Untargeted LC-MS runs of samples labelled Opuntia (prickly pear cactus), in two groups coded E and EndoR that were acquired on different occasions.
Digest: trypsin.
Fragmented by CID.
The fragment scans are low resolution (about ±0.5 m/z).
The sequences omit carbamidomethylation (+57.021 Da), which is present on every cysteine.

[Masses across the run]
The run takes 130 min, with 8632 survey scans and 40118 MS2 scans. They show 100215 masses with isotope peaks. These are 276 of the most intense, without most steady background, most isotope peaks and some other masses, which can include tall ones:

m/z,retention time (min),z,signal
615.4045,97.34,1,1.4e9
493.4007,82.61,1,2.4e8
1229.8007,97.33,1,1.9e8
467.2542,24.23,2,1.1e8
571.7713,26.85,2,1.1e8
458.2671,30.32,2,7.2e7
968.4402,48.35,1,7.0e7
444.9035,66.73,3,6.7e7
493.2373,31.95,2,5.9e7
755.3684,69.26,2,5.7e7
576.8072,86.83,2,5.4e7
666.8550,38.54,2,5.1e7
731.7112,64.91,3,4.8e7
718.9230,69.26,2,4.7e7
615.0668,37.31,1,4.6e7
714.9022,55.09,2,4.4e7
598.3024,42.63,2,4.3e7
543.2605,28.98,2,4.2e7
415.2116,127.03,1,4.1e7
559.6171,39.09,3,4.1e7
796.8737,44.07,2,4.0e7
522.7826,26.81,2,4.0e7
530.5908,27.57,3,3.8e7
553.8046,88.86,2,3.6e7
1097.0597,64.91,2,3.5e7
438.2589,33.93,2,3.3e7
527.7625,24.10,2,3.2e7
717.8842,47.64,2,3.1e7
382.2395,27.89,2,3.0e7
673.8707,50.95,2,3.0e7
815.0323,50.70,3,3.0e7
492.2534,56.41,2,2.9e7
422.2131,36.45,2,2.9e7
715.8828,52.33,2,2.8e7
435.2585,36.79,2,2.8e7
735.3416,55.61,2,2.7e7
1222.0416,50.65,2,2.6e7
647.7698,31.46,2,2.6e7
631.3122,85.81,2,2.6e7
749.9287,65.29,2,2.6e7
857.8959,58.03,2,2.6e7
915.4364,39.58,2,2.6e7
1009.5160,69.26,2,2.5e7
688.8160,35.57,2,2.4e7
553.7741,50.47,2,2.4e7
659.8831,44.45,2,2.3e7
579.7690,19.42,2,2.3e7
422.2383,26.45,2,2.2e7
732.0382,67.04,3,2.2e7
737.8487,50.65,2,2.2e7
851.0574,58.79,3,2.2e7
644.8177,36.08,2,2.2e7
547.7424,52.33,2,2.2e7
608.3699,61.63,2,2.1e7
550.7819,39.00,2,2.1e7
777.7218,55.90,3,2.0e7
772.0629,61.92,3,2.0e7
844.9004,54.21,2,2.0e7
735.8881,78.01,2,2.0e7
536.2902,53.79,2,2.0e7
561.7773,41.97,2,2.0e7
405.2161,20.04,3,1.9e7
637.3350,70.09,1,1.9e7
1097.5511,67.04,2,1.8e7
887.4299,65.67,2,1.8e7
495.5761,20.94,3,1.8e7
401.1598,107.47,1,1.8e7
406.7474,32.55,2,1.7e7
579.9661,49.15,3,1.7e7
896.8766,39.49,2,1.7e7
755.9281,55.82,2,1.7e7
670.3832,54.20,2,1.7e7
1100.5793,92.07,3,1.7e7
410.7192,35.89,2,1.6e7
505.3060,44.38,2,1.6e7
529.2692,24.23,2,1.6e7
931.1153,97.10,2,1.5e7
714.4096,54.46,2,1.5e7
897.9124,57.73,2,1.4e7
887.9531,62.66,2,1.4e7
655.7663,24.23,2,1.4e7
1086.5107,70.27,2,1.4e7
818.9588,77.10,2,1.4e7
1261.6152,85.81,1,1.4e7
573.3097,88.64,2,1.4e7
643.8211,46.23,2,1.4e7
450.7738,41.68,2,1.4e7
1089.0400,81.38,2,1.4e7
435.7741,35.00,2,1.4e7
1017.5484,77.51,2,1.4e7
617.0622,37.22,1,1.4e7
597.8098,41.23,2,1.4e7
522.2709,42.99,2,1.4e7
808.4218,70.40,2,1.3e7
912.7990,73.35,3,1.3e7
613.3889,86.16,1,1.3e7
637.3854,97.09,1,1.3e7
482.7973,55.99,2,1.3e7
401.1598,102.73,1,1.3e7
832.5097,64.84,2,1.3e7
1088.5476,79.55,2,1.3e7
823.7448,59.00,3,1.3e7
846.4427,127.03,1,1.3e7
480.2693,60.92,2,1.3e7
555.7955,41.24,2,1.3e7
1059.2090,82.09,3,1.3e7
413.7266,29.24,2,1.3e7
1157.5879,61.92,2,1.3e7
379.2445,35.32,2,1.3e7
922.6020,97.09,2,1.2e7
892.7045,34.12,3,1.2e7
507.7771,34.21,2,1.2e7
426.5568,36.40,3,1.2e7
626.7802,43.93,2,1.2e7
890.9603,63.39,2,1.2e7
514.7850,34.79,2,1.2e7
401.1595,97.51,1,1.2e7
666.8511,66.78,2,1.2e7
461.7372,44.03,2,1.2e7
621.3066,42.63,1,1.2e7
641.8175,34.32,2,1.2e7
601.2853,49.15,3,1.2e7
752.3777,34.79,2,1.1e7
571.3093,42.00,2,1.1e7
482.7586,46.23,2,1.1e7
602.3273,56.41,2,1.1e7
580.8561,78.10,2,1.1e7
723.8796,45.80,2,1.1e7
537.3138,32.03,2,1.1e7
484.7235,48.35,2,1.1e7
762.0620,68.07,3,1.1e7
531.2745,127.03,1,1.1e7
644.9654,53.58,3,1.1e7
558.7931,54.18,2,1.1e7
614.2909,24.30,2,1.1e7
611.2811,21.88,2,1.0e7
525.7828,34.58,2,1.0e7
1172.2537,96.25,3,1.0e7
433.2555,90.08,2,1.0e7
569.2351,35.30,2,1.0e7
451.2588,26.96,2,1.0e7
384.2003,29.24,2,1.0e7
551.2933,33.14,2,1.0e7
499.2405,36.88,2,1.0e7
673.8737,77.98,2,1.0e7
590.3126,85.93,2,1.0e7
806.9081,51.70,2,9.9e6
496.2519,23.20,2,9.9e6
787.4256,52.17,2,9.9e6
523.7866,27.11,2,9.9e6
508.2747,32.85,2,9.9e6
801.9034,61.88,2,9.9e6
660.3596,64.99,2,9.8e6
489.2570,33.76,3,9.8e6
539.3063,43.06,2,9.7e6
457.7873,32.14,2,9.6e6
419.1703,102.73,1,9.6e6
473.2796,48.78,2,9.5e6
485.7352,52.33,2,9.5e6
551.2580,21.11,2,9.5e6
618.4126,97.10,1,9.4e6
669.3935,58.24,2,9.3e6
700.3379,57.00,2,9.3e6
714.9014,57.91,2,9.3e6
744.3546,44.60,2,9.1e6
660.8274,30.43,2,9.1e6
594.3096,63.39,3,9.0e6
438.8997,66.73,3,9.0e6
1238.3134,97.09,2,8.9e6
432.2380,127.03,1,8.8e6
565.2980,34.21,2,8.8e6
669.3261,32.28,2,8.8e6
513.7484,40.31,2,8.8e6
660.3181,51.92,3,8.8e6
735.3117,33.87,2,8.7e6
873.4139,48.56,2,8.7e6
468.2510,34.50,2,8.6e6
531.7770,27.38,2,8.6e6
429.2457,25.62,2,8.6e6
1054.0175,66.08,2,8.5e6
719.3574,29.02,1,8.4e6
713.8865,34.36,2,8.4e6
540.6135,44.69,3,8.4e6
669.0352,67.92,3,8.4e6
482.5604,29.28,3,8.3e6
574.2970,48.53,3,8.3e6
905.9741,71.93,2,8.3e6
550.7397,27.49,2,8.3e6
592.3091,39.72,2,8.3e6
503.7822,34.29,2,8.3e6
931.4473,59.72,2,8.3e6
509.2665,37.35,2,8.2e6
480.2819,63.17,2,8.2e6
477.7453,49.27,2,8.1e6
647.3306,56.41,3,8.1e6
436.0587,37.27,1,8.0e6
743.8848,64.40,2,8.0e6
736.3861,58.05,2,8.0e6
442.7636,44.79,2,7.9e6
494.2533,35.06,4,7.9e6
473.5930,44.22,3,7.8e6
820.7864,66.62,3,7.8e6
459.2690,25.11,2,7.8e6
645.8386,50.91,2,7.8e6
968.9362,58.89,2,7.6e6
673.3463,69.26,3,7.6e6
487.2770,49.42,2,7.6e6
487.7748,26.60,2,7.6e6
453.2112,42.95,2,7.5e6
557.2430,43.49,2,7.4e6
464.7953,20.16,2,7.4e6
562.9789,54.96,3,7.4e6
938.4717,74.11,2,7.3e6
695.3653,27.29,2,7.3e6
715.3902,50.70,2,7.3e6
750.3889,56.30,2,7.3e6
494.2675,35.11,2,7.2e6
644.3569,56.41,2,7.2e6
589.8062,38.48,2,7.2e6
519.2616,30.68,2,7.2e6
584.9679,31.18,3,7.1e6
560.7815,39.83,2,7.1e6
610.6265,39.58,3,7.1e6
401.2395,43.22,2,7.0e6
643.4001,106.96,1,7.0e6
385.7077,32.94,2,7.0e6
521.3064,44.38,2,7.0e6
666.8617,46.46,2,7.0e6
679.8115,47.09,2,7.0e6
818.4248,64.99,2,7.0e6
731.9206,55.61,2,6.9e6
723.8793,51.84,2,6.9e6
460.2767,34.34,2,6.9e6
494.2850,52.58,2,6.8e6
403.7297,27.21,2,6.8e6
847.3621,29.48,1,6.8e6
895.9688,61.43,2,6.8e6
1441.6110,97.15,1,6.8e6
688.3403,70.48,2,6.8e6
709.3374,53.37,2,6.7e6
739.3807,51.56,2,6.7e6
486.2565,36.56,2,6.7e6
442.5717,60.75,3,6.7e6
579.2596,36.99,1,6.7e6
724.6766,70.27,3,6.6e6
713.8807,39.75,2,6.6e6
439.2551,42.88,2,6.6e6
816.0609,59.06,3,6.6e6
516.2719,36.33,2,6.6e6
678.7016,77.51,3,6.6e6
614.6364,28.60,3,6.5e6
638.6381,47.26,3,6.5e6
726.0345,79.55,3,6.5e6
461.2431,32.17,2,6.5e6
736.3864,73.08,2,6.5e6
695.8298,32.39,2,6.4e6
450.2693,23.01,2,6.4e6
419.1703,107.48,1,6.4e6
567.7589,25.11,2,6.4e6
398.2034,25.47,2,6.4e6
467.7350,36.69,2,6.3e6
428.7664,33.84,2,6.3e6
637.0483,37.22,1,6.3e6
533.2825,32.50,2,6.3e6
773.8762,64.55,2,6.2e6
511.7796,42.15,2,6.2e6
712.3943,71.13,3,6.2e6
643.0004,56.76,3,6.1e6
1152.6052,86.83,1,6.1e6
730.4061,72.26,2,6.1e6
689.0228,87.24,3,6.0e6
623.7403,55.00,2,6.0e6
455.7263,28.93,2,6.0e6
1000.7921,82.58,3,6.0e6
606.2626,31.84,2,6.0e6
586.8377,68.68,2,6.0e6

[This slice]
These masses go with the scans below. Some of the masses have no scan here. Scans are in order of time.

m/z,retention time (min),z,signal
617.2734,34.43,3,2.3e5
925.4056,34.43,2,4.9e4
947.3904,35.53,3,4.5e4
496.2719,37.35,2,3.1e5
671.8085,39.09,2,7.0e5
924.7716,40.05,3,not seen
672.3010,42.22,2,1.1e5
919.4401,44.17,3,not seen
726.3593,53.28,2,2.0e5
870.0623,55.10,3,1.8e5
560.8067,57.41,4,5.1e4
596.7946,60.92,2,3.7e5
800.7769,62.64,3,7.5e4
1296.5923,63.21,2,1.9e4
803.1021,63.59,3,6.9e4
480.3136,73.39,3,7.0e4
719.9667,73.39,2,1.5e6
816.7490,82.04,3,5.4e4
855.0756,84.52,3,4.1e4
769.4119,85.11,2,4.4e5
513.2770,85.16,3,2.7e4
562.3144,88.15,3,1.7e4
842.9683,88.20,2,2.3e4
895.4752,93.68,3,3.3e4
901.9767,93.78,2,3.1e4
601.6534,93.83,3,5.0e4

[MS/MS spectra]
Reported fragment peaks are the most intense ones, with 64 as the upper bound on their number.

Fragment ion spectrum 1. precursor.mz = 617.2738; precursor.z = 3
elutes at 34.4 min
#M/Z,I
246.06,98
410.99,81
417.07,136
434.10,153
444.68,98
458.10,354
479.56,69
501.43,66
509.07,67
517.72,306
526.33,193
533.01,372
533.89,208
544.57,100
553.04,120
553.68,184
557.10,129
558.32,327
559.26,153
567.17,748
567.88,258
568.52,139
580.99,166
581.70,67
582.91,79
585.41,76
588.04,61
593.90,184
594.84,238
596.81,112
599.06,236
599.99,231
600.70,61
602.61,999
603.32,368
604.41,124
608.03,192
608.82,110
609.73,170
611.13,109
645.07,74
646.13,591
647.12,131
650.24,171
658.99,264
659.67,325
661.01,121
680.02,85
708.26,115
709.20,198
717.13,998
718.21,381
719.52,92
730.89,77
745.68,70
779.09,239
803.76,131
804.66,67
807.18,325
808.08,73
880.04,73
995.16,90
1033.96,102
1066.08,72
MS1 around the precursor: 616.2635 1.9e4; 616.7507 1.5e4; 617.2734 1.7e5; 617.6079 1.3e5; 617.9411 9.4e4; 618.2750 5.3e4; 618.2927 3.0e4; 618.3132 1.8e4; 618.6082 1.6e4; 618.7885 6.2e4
Likeliest peptide: DQYHGGTCDVAIVDDGK (confidence 0.99)
Peaks accounted for: b11²⁺ (602.61); y7 (717.13); b10²⁺ (567.17); y6 (646.13); y7 isotope (718.21); y5 (533.01); b10-H2O²⁺ (558.32); b12²⁺ (659.67); b9²⁺ (517.72); b12-H2O²⁺ (650.24); y4 (434.10); y4-NH3 (417.07); y6 isotope (647.12); y15²⁺ (803.76); y11²⁺ (596.81); precursor-H2O³⁺ (611.13); b5-H2O (582.91)

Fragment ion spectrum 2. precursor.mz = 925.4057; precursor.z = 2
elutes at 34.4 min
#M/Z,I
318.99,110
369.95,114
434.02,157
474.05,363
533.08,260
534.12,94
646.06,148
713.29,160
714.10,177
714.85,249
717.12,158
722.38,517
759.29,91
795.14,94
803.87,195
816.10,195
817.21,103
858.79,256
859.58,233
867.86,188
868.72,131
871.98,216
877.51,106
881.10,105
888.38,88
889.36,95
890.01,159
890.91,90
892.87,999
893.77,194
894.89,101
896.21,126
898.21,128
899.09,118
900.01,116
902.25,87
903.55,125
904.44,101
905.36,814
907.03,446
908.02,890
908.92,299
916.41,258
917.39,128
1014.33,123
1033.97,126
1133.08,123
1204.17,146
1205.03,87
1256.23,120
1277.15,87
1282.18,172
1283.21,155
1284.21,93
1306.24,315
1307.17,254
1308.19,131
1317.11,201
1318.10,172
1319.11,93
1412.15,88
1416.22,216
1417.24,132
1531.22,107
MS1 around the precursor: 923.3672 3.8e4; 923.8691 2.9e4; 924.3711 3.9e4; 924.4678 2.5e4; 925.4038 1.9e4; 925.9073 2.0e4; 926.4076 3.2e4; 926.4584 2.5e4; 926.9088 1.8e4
Same neutral mass as scan 1, in a different charge state and at about the same time. Shared peaks include scan 1's y4, y5, y6, y7 and y15²⁺.
Likeliest peptide: DQYHGGTCDVAIVDDGK (confidence 0.99)
Peaks accounted for: y14²⁺ (722.38); y13 (1306.24); y5 (533.08); precursor-H2O²⁺ (916.41); y13 isotope (1307.17); b13 (1416.22); b12 (1317.11); y8 (816.10); y15²⁺ (803.87); y16²⁺ (867.86); b12 isotope (1318.10); y7 (717.12); y4 (434.02); y6 (646.06); b11 (1204.17); b13 isotope (1417.24); b9 (1033.97); b10 (1133.08); y3 (318.99); b14 (1531.22); y8 isotope (817.21); y5 isotope (534.12); b11 isotope (1205.03)

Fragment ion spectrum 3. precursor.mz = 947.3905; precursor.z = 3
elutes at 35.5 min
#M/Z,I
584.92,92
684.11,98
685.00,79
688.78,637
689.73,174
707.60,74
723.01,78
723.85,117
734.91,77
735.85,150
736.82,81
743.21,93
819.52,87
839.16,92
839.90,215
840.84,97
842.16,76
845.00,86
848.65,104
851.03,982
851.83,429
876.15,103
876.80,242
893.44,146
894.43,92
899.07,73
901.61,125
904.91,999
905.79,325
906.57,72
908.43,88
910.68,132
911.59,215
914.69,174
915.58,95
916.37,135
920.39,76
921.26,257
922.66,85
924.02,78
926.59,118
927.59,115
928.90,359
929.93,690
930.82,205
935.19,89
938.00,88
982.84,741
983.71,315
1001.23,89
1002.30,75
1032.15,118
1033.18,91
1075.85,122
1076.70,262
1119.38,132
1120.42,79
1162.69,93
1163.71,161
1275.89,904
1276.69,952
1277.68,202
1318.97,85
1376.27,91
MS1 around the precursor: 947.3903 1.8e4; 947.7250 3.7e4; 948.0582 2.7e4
Likeliest peptide: ECPESSSVGVGGGGGGCYNCGQPGHFAR (confidence 0.90)
Peaks accounted for: y18²⁺ (904.91); y26³⁺ (851.03); y26²⁺ (1275.89); y20²⁺ (982.84); y21³⁺ (688.78); y17²⁺ (876.80); y23²⁺ (1119.38); y22²⁺ (1075.85); y15²⁺ (819.52)

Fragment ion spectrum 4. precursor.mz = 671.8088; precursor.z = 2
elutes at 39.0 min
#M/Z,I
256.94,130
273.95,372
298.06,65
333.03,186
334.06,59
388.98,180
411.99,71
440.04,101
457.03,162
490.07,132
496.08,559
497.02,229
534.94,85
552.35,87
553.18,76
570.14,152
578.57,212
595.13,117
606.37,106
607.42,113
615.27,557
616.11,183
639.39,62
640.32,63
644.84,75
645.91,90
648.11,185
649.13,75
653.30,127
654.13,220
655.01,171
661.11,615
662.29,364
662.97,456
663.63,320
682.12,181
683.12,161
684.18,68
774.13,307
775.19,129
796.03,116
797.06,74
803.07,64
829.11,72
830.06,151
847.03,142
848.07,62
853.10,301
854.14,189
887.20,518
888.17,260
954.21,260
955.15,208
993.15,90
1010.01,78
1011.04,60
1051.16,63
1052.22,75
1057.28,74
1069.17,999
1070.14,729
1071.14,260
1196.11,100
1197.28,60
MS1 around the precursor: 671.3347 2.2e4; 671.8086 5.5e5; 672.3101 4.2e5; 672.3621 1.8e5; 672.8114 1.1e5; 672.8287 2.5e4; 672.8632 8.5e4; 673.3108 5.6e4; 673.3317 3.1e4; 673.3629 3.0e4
Likeliest peptide: LCDTGNSVYWK (confidence 0.99)
Peaks accounted for: y9 (1069.17); y9 isotope (1070.14); b6 (661.11); y3 (496.08); y10²⁺ (615.27); precursor-H2O²⁺ (662.97); b2 (273.95); precursor-NH3²⁺ (663.63); y7 (853.10); y8 (954.21); y3 isotope (497.02); y7 isotope (854.14); y2 (333.03); y5 (682.12); b3 (388.98); b4 (490.07); b2-NH3 (256.94); y4 (595.13); b9-NH3 (993.15); y9-NH3 (1052.22); b8-H2O (829.11)

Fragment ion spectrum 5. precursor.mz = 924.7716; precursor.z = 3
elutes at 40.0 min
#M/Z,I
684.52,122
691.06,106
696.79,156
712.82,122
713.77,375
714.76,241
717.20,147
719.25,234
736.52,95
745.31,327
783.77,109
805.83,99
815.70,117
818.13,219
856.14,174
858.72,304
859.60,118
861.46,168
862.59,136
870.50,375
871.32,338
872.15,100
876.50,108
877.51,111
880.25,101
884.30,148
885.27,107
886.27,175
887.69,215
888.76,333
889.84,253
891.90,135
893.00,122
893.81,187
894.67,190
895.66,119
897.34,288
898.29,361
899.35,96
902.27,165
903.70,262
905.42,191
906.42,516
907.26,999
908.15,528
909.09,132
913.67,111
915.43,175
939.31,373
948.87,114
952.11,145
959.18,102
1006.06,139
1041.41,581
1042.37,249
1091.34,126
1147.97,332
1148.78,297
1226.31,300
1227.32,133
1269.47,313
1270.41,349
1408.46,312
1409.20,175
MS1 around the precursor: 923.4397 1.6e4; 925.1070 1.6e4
Likeliest peptide: SM[+15.9949]SGVNVANDTDQPKQDLPEVSPEAK (confidence 0.90)
Peaks accounted for: y19²⁺ (1041.41); y21²⁺ (1147.97); y23²⁺ (1226.31); y13²⁺ (719.25); y18²⁺ (1006.06); y20²⁺ (1091.34); y17²⁺ (948.87); y14²⁺ (783.77); b9 (876.50); b18²⁺ (959.18)

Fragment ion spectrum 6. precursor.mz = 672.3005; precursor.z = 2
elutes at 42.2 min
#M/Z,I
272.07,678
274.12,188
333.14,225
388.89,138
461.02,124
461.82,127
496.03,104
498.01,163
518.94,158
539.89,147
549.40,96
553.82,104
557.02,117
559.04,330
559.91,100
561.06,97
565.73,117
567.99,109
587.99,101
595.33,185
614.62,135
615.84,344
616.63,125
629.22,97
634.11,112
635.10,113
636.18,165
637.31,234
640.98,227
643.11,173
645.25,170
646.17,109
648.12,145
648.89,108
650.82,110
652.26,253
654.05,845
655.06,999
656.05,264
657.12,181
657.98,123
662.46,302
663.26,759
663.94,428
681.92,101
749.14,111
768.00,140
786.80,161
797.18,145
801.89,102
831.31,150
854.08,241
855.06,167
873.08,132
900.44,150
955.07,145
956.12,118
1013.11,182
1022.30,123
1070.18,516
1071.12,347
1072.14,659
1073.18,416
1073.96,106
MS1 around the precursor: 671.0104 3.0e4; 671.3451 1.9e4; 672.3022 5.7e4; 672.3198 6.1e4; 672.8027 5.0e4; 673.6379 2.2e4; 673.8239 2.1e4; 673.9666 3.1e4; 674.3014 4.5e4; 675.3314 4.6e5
Against scan 4, this peptide measures about 0.98 Da heavier. Shared peaks include scan 4's b2, y2 and y4.
Likeliest peptide: LCDTGN[+0.9840]SVYWK (confidence 0.98)
Peaks accounted for: precursor-H2O²⁺ (663.26); y9 (1070.18); y9 isotope (1071.12); y10²⁺ (615.84); b6 (662.46); y2 (333.14); b2 (274.12); y4 (595.33); b6-NH3 (645.25); b8-NH3 (831.31); y6 (797.18); b7 (749.14)

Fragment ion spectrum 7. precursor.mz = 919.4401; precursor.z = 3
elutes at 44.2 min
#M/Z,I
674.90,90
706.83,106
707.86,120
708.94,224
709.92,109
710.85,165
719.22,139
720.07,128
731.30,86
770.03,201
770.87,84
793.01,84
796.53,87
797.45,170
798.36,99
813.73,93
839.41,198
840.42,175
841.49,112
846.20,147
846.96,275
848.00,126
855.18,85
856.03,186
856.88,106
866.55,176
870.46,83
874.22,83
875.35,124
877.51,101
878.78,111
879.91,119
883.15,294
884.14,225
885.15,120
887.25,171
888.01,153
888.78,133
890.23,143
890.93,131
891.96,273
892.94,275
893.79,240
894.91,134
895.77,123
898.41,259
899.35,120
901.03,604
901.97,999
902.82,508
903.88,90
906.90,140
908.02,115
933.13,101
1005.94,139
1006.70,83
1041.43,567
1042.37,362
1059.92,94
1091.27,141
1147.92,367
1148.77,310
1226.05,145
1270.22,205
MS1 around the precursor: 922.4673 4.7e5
Relative to scan 5, this peptide measures about 15.99 Da lighter. Shared peaks include scan 5's y18²⁺, y19²⁺, y20²⁺, y21²⁺ and y23²⁺.
Likeliest peptide: SMSGVNVANDTDQPKQDLPEVSPEAK (confidence 0.70); alternatively something else (confidence 0.30)
Peaks accounted for: y19²⁺ (1041.43); y21²⁺ (1147.92); b14²⁺ (708.94); y23²⁺ (1226.05); y20²⁺ (1091.27); y18²⁺ (1005.94)

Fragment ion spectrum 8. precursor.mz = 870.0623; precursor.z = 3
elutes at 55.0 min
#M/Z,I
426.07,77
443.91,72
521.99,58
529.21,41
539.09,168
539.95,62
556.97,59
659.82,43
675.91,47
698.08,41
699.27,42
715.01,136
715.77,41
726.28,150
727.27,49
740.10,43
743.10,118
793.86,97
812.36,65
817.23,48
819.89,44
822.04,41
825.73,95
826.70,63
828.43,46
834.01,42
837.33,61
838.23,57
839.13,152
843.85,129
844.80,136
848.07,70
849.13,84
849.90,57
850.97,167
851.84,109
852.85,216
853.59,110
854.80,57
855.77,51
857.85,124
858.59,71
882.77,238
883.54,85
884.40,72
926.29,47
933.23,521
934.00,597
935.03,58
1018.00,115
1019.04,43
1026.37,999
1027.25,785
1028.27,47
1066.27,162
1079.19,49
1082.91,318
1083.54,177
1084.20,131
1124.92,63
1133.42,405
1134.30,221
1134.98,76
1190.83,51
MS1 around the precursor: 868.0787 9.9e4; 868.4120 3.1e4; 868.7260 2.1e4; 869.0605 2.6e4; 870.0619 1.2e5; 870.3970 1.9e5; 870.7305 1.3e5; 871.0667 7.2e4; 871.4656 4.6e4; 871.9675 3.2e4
Likeliest peptide: DNLTLWTSDMQDDGADEIKEPSK (confidence 0.45); alternatively DNLTLWTSDM[+15.9949]QDDGADEIKEAPK (confidence 0.45)
Peaks accounted for, assuming the first: y18²⁺ (1026.37); y17²⁺ (933.23); y20²⁺ (1133.42); y19²⁺ (1082.91); y16²⁺ (882.77); b6-NH3 (726.28); y21³⁺ (793.86); y7-H2O (812.36); b6-NH3 isotope (727.27)

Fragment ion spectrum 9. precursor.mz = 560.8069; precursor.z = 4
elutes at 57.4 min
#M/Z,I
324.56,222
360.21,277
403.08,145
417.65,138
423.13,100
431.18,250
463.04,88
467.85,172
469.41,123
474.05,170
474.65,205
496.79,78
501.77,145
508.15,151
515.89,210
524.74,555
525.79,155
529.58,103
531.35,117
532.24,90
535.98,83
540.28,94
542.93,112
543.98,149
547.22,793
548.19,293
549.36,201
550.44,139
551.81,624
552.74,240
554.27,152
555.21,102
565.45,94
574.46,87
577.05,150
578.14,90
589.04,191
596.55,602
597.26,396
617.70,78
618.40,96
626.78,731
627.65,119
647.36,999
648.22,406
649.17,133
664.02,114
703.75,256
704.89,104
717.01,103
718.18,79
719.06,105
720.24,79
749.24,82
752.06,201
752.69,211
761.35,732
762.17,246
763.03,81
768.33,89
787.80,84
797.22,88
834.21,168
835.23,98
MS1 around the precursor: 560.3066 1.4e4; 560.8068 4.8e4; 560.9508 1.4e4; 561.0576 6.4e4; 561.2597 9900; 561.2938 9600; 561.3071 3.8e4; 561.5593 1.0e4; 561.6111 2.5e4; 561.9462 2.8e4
Likeliest peptide: HLVLNAADLTVDSASVSFKPR (confidence 0.99)
Peaks accounted for: y12²⁺ (647.36); y4 (547.22); y14²⁺ (761.35); y11²⁺ (596.55); b10²⁺ (524.74); y4 isotope (548.19); b7²⁺ (360.21); y13²⁺ (703.75); b8 (834.21); b8 isotope (835.23); b4 (463.04); b11²⁺ (574.46)

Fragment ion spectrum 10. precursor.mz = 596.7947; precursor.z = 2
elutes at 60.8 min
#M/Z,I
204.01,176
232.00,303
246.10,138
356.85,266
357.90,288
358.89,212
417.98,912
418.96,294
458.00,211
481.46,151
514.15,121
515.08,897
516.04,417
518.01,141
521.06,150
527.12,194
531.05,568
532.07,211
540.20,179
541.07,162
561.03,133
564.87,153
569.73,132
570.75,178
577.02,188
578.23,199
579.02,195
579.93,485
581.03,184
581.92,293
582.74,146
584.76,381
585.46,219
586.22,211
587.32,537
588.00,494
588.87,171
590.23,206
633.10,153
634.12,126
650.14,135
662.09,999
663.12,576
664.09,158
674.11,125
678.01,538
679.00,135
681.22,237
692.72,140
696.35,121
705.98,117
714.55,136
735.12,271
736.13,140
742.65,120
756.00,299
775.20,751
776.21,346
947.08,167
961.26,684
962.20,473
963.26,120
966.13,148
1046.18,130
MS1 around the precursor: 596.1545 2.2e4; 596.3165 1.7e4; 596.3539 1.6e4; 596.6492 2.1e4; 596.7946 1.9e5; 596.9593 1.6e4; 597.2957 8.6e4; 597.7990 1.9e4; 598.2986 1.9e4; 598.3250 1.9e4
Likeliest peptide: CAWLFGPDVK (confidence 0.99)
Peaks accounted for: y6 (662.09); b3 (417.98); y5 (515.08); y7 (775.20); y8 (961.26); b4 (531.05); b5 (678.01); precursor-H2O²⁺ (587.32); y8 isotope (962.20); y5 isotope (516.04); y7 isotope (776.21); b2 (232.00); b3 isotope (418.96); b6 (735.12); y4 (458.00); b4 isotope (532.07); a2 (204.01); b8 (947.08); b6 isotope (736.13); y2 (246.10); b5 isotope (679.00); b9 (1046.18)

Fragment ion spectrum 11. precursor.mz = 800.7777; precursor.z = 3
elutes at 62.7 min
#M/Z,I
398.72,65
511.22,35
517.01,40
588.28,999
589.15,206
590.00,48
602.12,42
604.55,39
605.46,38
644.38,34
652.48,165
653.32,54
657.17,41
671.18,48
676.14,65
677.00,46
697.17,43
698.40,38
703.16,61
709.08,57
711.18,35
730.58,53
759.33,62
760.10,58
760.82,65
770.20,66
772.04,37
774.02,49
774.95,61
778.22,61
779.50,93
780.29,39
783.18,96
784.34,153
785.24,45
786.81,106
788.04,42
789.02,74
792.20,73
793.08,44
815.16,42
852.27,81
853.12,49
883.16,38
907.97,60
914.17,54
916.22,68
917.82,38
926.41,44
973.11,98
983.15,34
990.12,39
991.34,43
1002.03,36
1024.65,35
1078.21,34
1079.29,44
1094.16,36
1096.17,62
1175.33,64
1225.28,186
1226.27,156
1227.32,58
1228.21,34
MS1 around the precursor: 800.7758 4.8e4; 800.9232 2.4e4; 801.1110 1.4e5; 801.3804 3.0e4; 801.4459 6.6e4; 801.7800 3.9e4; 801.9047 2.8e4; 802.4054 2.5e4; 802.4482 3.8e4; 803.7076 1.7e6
Likeliest peptide: LATAVIQGQTIEPGPQPPNLLDK (confidence 0.99)
Peaks accounted for: y11²⁺ (588.28); b12 (1225.28); y12²⁺ or b13-H2O²⁺ (652.48); b12 isotope (1226.27); y18²⁺ (973.11); y16²⁺ (852.27); y17²⁺ (916.22); y11 (1175.33); y13²⁺ (709.08); b7 (697.17); y5 (602.12); b10 (983.15)

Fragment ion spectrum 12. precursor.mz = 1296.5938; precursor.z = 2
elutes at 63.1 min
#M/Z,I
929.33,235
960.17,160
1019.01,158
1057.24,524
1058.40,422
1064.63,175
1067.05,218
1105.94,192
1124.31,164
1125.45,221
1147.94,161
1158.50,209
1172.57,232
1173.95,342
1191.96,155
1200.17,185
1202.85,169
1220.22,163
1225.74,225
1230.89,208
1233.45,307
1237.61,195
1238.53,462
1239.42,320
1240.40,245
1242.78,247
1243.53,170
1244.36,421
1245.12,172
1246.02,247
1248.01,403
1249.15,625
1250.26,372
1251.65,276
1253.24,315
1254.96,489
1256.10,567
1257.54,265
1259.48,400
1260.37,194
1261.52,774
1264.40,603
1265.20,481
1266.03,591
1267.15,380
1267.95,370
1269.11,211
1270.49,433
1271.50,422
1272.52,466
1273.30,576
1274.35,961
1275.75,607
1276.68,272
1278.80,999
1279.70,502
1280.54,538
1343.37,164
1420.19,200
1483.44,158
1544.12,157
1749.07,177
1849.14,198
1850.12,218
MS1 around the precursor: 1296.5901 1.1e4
Likeliest peptide: DNLTLWTSDMQDDGADEIKEAPK (confidence 0.90)
Peaks accounted for: y8 (929.33); y11 (1172.57); y20²⁺ (1125.45)

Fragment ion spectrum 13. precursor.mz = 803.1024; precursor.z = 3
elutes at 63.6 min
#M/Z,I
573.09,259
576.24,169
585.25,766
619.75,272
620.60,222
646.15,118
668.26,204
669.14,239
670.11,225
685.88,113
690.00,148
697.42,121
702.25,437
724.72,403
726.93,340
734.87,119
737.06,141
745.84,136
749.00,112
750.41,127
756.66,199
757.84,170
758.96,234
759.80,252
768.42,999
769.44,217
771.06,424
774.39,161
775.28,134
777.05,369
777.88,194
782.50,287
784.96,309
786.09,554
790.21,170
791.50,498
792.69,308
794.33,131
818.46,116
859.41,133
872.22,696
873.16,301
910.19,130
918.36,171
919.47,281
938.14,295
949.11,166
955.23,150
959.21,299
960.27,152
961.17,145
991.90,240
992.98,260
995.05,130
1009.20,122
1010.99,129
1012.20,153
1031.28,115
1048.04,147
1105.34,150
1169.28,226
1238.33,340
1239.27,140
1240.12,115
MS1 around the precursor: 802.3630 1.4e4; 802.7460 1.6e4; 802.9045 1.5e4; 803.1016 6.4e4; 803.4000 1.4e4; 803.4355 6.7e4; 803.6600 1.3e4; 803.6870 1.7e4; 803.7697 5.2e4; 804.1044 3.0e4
Likeliest peptide: VVLISGKEEPDAPLSPAMDAVIR (confidence 0.99)
Peaks accounted for: b15²⁺ (768.42); y11²⁺ (585.25); y8 (872.22); y15²⁺ (791.50); b14²⁺ (724.72); y14²⁺ (726.93); b12 (1238.33); y8 isotope (873.16); y9 (959.21); b12²⁺ (619.75); y5 (573.09); y19²⁺ (991.90); y11 (1169.28); b13²⁺ (668.26); y9 isotope (960.27); b9 (955.23); b12 isotope (1239.27); b20²⁺ (1010.99)

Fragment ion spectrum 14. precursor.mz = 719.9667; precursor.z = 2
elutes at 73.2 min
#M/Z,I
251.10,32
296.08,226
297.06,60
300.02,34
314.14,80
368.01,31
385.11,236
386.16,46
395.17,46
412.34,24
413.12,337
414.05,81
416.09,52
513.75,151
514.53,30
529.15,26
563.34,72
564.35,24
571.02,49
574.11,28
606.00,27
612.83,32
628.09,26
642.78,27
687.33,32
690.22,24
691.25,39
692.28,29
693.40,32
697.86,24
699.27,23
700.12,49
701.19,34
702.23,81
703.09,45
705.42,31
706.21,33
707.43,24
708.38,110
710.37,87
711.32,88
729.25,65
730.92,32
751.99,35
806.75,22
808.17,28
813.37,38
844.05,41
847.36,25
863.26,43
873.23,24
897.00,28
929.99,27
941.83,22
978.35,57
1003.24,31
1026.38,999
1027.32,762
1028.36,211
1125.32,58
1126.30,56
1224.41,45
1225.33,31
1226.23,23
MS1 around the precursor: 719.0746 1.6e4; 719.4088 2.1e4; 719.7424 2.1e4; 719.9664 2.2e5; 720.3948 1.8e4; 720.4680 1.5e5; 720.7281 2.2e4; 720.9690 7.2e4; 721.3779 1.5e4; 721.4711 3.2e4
Likeliest peptide: LTVVPTVTVLGVIK (confidence 0.99)
Peaks accounted for: y10 (1026.38); y10 isotope (1027.32); b4 (413.12); a4 (385.11); b3-H2O (296.08); y10²⁺ (513.75); b7 (710.37); b4 isotope (414.05); b3 (314.14); y7 (729.25); y4 (416.09); b4-H2O (395.17); y5 (529.15)

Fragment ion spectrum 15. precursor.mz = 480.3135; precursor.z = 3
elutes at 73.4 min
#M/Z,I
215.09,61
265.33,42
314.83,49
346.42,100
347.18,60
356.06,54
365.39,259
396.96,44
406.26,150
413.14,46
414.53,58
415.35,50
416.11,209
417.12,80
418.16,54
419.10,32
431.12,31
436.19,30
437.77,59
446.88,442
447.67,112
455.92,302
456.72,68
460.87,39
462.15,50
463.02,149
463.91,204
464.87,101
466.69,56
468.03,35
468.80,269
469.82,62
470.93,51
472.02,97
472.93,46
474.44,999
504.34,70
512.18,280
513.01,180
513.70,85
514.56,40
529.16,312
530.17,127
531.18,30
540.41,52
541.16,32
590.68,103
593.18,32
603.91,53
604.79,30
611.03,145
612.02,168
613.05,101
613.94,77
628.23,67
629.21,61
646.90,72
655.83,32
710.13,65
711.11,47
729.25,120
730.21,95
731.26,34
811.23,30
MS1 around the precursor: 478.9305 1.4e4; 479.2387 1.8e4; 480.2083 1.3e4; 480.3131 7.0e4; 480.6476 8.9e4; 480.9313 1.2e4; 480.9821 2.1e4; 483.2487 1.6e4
Same neutral mass as scan 14, at another charge and at about the same time. Shared peaks include scan 14's b4, b7, y4, y5, y7 and y10²⁺.
Likeliest peptide: LTVVPTVTVLGVIK (confidence 0.99)
Peaks accounted for: precursor-H2O³⁺ (474.44); b9-H2O²⁺ (446.88); y5 (529.16); b9²⁺ (455.92); b10²⁺ or y5-NH3 (512.18); y7²⁺ (365.39); y4 (416.11); b6 (611.03); y5 isotope (530.17); y7 (729.25); b12²⁺ (590.68); y10²⁺ (513.70); y4 isotope (417.12); y6 (628.23); b7 (710.13); b2 (215.09); b4 (413.14); b6-H2O (593.18); b8 (811.23)

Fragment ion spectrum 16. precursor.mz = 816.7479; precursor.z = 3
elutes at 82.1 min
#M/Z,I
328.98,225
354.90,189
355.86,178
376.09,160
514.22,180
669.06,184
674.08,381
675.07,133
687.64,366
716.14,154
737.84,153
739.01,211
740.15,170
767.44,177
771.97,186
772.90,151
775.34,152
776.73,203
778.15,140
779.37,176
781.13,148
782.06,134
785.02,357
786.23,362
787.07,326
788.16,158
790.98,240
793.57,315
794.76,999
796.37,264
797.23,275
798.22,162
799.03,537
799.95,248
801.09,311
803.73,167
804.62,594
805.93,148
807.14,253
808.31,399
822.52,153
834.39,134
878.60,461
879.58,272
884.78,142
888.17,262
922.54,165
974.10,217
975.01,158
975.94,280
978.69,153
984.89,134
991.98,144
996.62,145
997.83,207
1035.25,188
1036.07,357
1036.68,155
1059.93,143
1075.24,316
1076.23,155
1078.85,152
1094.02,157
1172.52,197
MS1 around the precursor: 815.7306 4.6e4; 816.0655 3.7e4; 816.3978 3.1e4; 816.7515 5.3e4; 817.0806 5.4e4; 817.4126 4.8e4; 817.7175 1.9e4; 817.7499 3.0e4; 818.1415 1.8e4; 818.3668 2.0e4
Likeliest peptide: VINLFEEETPQIFTLCGQGPR (confidence 0.99)
Peaks accounted for: y6 (674.08); y12²⁺ (687.64); b9 (1075.24); y8 (888.17); y3 (328.98); y9 (1035.25); b9 isotope (1076.23); b6 (716.14); y13²⁺ (737.84); b13²⁺ (781.13); y6 isotope (675.07)

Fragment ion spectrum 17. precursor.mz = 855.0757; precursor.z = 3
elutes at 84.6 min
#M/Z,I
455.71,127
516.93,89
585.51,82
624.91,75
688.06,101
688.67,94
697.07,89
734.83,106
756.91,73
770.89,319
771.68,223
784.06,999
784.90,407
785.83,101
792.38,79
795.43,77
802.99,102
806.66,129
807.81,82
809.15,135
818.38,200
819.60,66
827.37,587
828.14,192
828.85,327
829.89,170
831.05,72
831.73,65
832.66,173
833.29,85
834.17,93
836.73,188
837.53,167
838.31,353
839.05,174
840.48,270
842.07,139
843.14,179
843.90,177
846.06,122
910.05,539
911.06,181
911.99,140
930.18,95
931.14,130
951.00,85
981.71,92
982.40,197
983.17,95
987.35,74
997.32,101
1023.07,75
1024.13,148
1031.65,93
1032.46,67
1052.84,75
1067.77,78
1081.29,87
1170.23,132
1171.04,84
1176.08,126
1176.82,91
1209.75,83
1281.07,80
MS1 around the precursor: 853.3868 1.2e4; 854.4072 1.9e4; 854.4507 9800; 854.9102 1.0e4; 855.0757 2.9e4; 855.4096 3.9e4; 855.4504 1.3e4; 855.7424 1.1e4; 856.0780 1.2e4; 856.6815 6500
Likeliest peptide: AAEMITQTFGETLFLPETECFK (confidence 0.90)
Peaks accounted for: b15²⁺ (827.37); y15²⁺ (910.05); b14²⁺ (770.89); b15-H2O²⁺ or a8 (818.38); y7²⁺ (455.71); y18²⁺ (1081.29); y6-H2O (795.43)

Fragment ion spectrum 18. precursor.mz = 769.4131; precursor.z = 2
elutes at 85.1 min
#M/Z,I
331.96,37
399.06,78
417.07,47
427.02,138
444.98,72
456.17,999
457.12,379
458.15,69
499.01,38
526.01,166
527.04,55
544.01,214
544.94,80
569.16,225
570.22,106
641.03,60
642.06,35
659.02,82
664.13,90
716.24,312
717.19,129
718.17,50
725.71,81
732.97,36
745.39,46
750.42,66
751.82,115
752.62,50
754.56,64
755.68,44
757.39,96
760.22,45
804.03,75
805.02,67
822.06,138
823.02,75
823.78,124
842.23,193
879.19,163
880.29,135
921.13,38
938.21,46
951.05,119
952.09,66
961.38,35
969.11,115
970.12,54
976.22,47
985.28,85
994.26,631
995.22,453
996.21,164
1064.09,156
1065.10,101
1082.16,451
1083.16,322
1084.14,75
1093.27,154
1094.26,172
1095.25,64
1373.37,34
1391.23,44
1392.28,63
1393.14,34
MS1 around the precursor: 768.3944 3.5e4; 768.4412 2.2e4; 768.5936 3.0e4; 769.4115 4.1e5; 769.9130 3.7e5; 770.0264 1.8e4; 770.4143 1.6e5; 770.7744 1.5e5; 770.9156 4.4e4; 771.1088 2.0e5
Likeliest peptide: ESDLVDYFIPLVK (confidence 0.99)
Peaks accounted for: y4 (456.17); y8 (994.26); y8 isotope (995.22); b9 (1082.16); y4 isotope (457.12); b9 isotope (1083.16); y6 (716.24); y5 (569.16); b5 (544.01); b5-H2O (526.01); y7 (879.19); y9 (1093.27); b4-H2O (427.02); b7 (822.06); y6 isotope (717.19); b8-H2O (951.05); b8 (969.11); y5 isotope (570.22); b6 (659.02); b5 isotope (544.94); b7-H2O (804.03); b7 isotope (823.02); b4 (444.98); b8-H2O isotope (952.09); b6-H2O (641.03); b5-H2O isotope (527.04); b8 isotope (970.12); y8-H2O (976.22); a4 (417.07); precursor-H2O²⁺ (760.22); b3 (331.96); b12-H2O (1373.37)

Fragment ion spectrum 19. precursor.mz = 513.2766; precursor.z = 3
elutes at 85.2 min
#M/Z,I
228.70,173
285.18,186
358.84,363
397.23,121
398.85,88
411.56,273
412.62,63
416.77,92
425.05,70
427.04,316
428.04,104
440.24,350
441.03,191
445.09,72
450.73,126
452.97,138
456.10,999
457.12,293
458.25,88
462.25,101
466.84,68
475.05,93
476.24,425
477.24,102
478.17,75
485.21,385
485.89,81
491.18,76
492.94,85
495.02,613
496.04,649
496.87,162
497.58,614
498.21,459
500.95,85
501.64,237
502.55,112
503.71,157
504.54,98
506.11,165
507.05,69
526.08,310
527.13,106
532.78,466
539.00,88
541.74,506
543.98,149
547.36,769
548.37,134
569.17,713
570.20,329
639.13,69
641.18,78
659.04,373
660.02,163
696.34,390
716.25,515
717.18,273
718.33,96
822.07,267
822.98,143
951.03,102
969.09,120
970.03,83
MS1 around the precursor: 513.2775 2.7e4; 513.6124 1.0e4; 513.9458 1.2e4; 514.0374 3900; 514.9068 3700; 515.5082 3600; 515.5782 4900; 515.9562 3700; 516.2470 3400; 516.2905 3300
Same neutral mass as scan 18, in a different charge state and at about the same time. The peaks in common include scan 18's b4, b5, b6, b7, b8, y4, y5 and y6.
Likeliest peptide: ESDLVDYFIPLVK (confidence 0.99)
Peaks accounted for: y4 (456.10); y9²⁺ (547.36); y5 (569.17); y8²⁺ (497.58); y6 (716.25); b9²⁺ (541.74); b9-H2O²⁺ (532.78); b8-H2O²⁺ (476.24); b12²⁺ (696.34); b8²⁺ (485.21); b6 (659.04); y6²⁺ (358.84); y7²⁺ (440.24); y5 isotope (570.20); b5-H2O (526.08); y4 isotope (457.12); b7²⁺ (411.56); y6 isotope (717.18); b7 (822.07); y5²⁺ (285.18); y4²⁺ (228.70); b6 isotope (660.02); b5 (543.98); b7 isotope (822.98); b8 (969.09); b5-H2O isotope (527.13); b8 isotope (970.03); b6-H2O (641.18); b4 (445.09)

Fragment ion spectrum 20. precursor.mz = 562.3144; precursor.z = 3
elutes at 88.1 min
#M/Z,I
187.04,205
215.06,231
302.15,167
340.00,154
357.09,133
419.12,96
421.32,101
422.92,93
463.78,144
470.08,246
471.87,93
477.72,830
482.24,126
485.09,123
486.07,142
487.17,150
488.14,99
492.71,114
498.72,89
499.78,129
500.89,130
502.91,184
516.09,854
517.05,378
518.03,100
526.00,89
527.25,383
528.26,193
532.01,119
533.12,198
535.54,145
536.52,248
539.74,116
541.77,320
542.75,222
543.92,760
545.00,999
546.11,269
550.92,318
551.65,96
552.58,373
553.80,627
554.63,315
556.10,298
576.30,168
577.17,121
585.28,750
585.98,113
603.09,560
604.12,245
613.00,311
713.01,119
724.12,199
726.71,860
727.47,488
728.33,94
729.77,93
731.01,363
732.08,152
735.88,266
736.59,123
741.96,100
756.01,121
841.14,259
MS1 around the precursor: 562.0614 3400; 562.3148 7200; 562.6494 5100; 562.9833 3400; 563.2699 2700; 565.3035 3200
Likeliest peptide: TLGDLIEVLQSPPFR (confidence 0.99)
Peaks accounted for: y4 (516.09); b9²⁺ (477.72); b11²⁺ (585.28); y5 (603.09); y4 isotope (517.05); y6 (731.01); b10²⁺ (541.77); b6 (613.00); y13²⁺ (735.88); b8 (841.14); y9²⁺ (536.52); y5 isotope (604.12); b2 (215.06); y5²⁺ (302.15); y6 isotope (732.08); b14²⁺ (756.01); b8²⁺ (421.32); y3 (419.12)

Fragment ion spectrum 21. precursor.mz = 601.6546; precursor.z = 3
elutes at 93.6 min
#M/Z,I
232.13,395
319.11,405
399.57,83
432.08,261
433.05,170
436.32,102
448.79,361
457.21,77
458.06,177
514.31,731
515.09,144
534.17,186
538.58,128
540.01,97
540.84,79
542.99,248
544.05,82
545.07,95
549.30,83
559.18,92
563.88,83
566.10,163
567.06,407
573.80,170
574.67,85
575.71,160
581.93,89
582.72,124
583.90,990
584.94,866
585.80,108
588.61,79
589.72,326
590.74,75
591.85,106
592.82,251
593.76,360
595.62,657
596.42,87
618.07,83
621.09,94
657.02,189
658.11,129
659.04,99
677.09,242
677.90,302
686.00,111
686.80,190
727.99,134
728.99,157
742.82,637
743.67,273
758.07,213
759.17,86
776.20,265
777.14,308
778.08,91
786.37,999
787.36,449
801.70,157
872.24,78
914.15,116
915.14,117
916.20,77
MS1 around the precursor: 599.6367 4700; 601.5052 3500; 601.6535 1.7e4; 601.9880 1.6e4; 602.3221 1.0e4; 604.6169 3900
Likeliest peptide: PSPEFVASVLGTWLSGR (confidence 0.99)
Peaks accounted for: b15²⁺ (786.37); b10²⁺ (514.31); precursor-H2O³⁺ (595.62); b14²⁺ (742.82); y3 (319.11); y2 (232.13); b9-H2O²⁺ (448.79); b12²⁺ (593.76); y7 (776.20); y4 (432.08); b6 (657.02); y11²⁺ (573.80); b9 (914.15); b5-H2O (540.01); y5 (618.07); y8-NH3 (872.24)

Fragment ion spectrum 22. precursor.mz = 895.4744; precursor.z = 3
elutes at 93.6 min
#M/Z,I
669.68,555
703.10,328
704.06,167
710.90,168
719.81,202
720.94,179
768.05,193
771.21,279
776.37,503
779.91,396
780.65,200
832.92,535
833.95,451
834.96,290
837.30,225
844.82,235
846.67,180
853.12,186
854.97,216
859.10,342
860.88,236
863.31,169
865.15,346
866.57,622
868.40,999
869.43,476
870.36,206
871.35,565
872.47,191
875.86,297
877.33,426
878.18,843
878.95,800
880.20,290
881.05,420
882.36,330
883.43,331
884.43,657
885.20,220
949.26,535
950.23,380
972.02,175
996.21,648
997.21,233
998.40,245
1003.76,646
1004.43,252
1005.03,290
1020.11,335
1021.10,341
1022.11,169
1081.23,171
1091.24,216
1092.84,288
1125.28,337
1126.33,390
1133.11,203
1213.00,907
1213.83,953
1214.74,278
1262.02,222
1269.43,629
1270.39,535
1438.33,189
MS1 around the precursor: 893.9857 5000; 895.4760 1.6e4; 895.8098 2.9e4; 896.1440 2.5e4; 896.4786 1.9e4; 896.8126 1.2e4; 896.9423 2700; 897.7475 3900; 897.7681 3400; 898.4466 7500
Likeliest peptide: ILAIIDSGNVEPSELIADMDSQILK (confidence 0.90)
Peaks accounted for: b17²⁺ (868.40); b23²⁺ (1213.00); b10 (996.21); b24²⁺ (1269.43); b16²⁺ (832.92); y8 (949.26); b15²⁺ (776.37); y8 isotope (950.23); b11 (1125.28); y9 (1020.11); y6 (703.10); b9-NH3 (880.20); y15²⁺ (844.82); b10 isotope (997.21); y10 (1133.11); b14²⁺ (719.81); y14²⁺ (780.65); b14 (1438.33); y20²⁺ (1081.23); y6 isotope (704.06)

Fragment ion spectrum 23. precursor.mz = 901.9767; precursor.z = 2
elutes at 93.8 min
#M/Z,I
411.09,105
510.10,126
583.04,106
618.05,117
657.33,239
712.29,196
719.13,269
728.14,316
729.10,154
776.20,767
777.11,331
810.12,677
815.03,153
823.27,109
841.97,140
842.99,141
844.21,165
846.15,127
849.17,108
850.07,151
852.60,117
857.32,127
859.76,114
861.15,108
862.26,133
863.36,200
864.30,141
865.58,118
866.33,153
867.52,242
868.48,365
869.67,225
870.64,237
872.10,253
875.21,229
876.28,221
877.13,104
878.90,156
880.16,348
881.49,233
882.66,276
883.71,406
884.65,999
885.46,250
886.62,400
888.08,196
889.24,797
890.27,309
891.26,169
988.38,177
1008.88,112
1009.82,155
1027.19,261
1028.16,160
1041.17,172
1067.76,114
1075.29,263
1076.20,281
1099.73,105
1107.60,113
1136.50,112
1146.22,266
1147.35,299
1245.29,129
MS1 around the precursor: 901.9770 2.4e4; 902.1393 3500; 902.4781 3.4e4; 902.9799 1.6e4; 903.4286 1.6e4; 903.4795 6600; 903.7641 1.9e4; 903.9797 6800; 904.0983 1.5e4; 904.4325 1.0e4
Likeliest peptide: PSPEFVASVLGTWLSGR (confidence 0.99)
Peaks accounted for: y8 (889.24); y7 (776.20); y15²⁺ (810.12); y7 isotope (777.11); b7 (728.14); y8 isotope (890.27); y6 (719.13); y11 (1146.22); y10 (1075.29); b10 (1027.19); y9 (988.38); b10 isotope (1028.16); b7 isotope (729.10); b8 (815.03); y12 (1245.29); y5 (618.05); b4 (411.09)

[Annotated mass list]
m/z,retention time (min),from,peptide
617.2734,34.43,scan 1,DQYHGGTCDVAIVDDGK
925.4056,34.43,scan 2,DQYHGGTCDVAIVDDGK
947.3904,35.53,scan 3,ECPESSSVGVGGGGGGCYNCGQPGHFAR
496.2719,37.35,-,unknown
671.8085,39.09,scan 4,LCDTGNSVYWK
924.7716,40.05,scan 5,SM[+15.9949]SGVNVANDTDQPKQDLPEVSPEAK
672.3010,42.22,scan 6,LCDTGN[+0.9840]SVYWK
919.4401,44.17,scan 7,SMSGVNVANDTDQPKQDLPEVSPEAK (uncertain)
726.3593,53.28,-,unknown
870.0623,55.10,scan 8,DNLTLWTSDMQDDGADEIKEPSK (only a guess)
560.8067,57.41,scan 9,HLVLNAADLTVDSASVSFKPR
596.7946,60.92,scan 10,CAWLFGPDVK
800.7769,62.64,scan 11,LATAVIQGQTIEPGPQPPNLLDK
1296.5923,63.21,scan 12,DNLTLWTSDMQDDGADEIKEAPK
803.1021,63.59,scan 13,VVLISGKEEPDAPLSPAMDAVIR
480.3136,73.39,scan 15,LTVVPTVTVLGVIK
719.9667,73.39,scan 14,LTVVPTVTVLGVIK
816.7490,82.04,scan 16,VINLFEEETPQIFTLCGQGPR
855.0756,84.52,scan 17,AAEMITQTFGETLFLPETECFK
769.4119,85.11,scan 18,ESDLVDYFIPLVK
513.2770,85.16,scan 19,ESDLVDYFIPLVK
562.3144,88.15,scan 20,TLGDLIEVLQSPPFR
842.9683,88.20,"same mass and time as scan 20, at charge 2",TLGDLIEVLQSPPFR
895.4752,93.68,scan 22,ILAIIDSGNVEPSELIADMDSQILK
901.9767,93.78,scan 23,PSPEFVASVLGTWLSGR
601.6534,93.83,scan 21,PSPEFVASVLGTWLSGR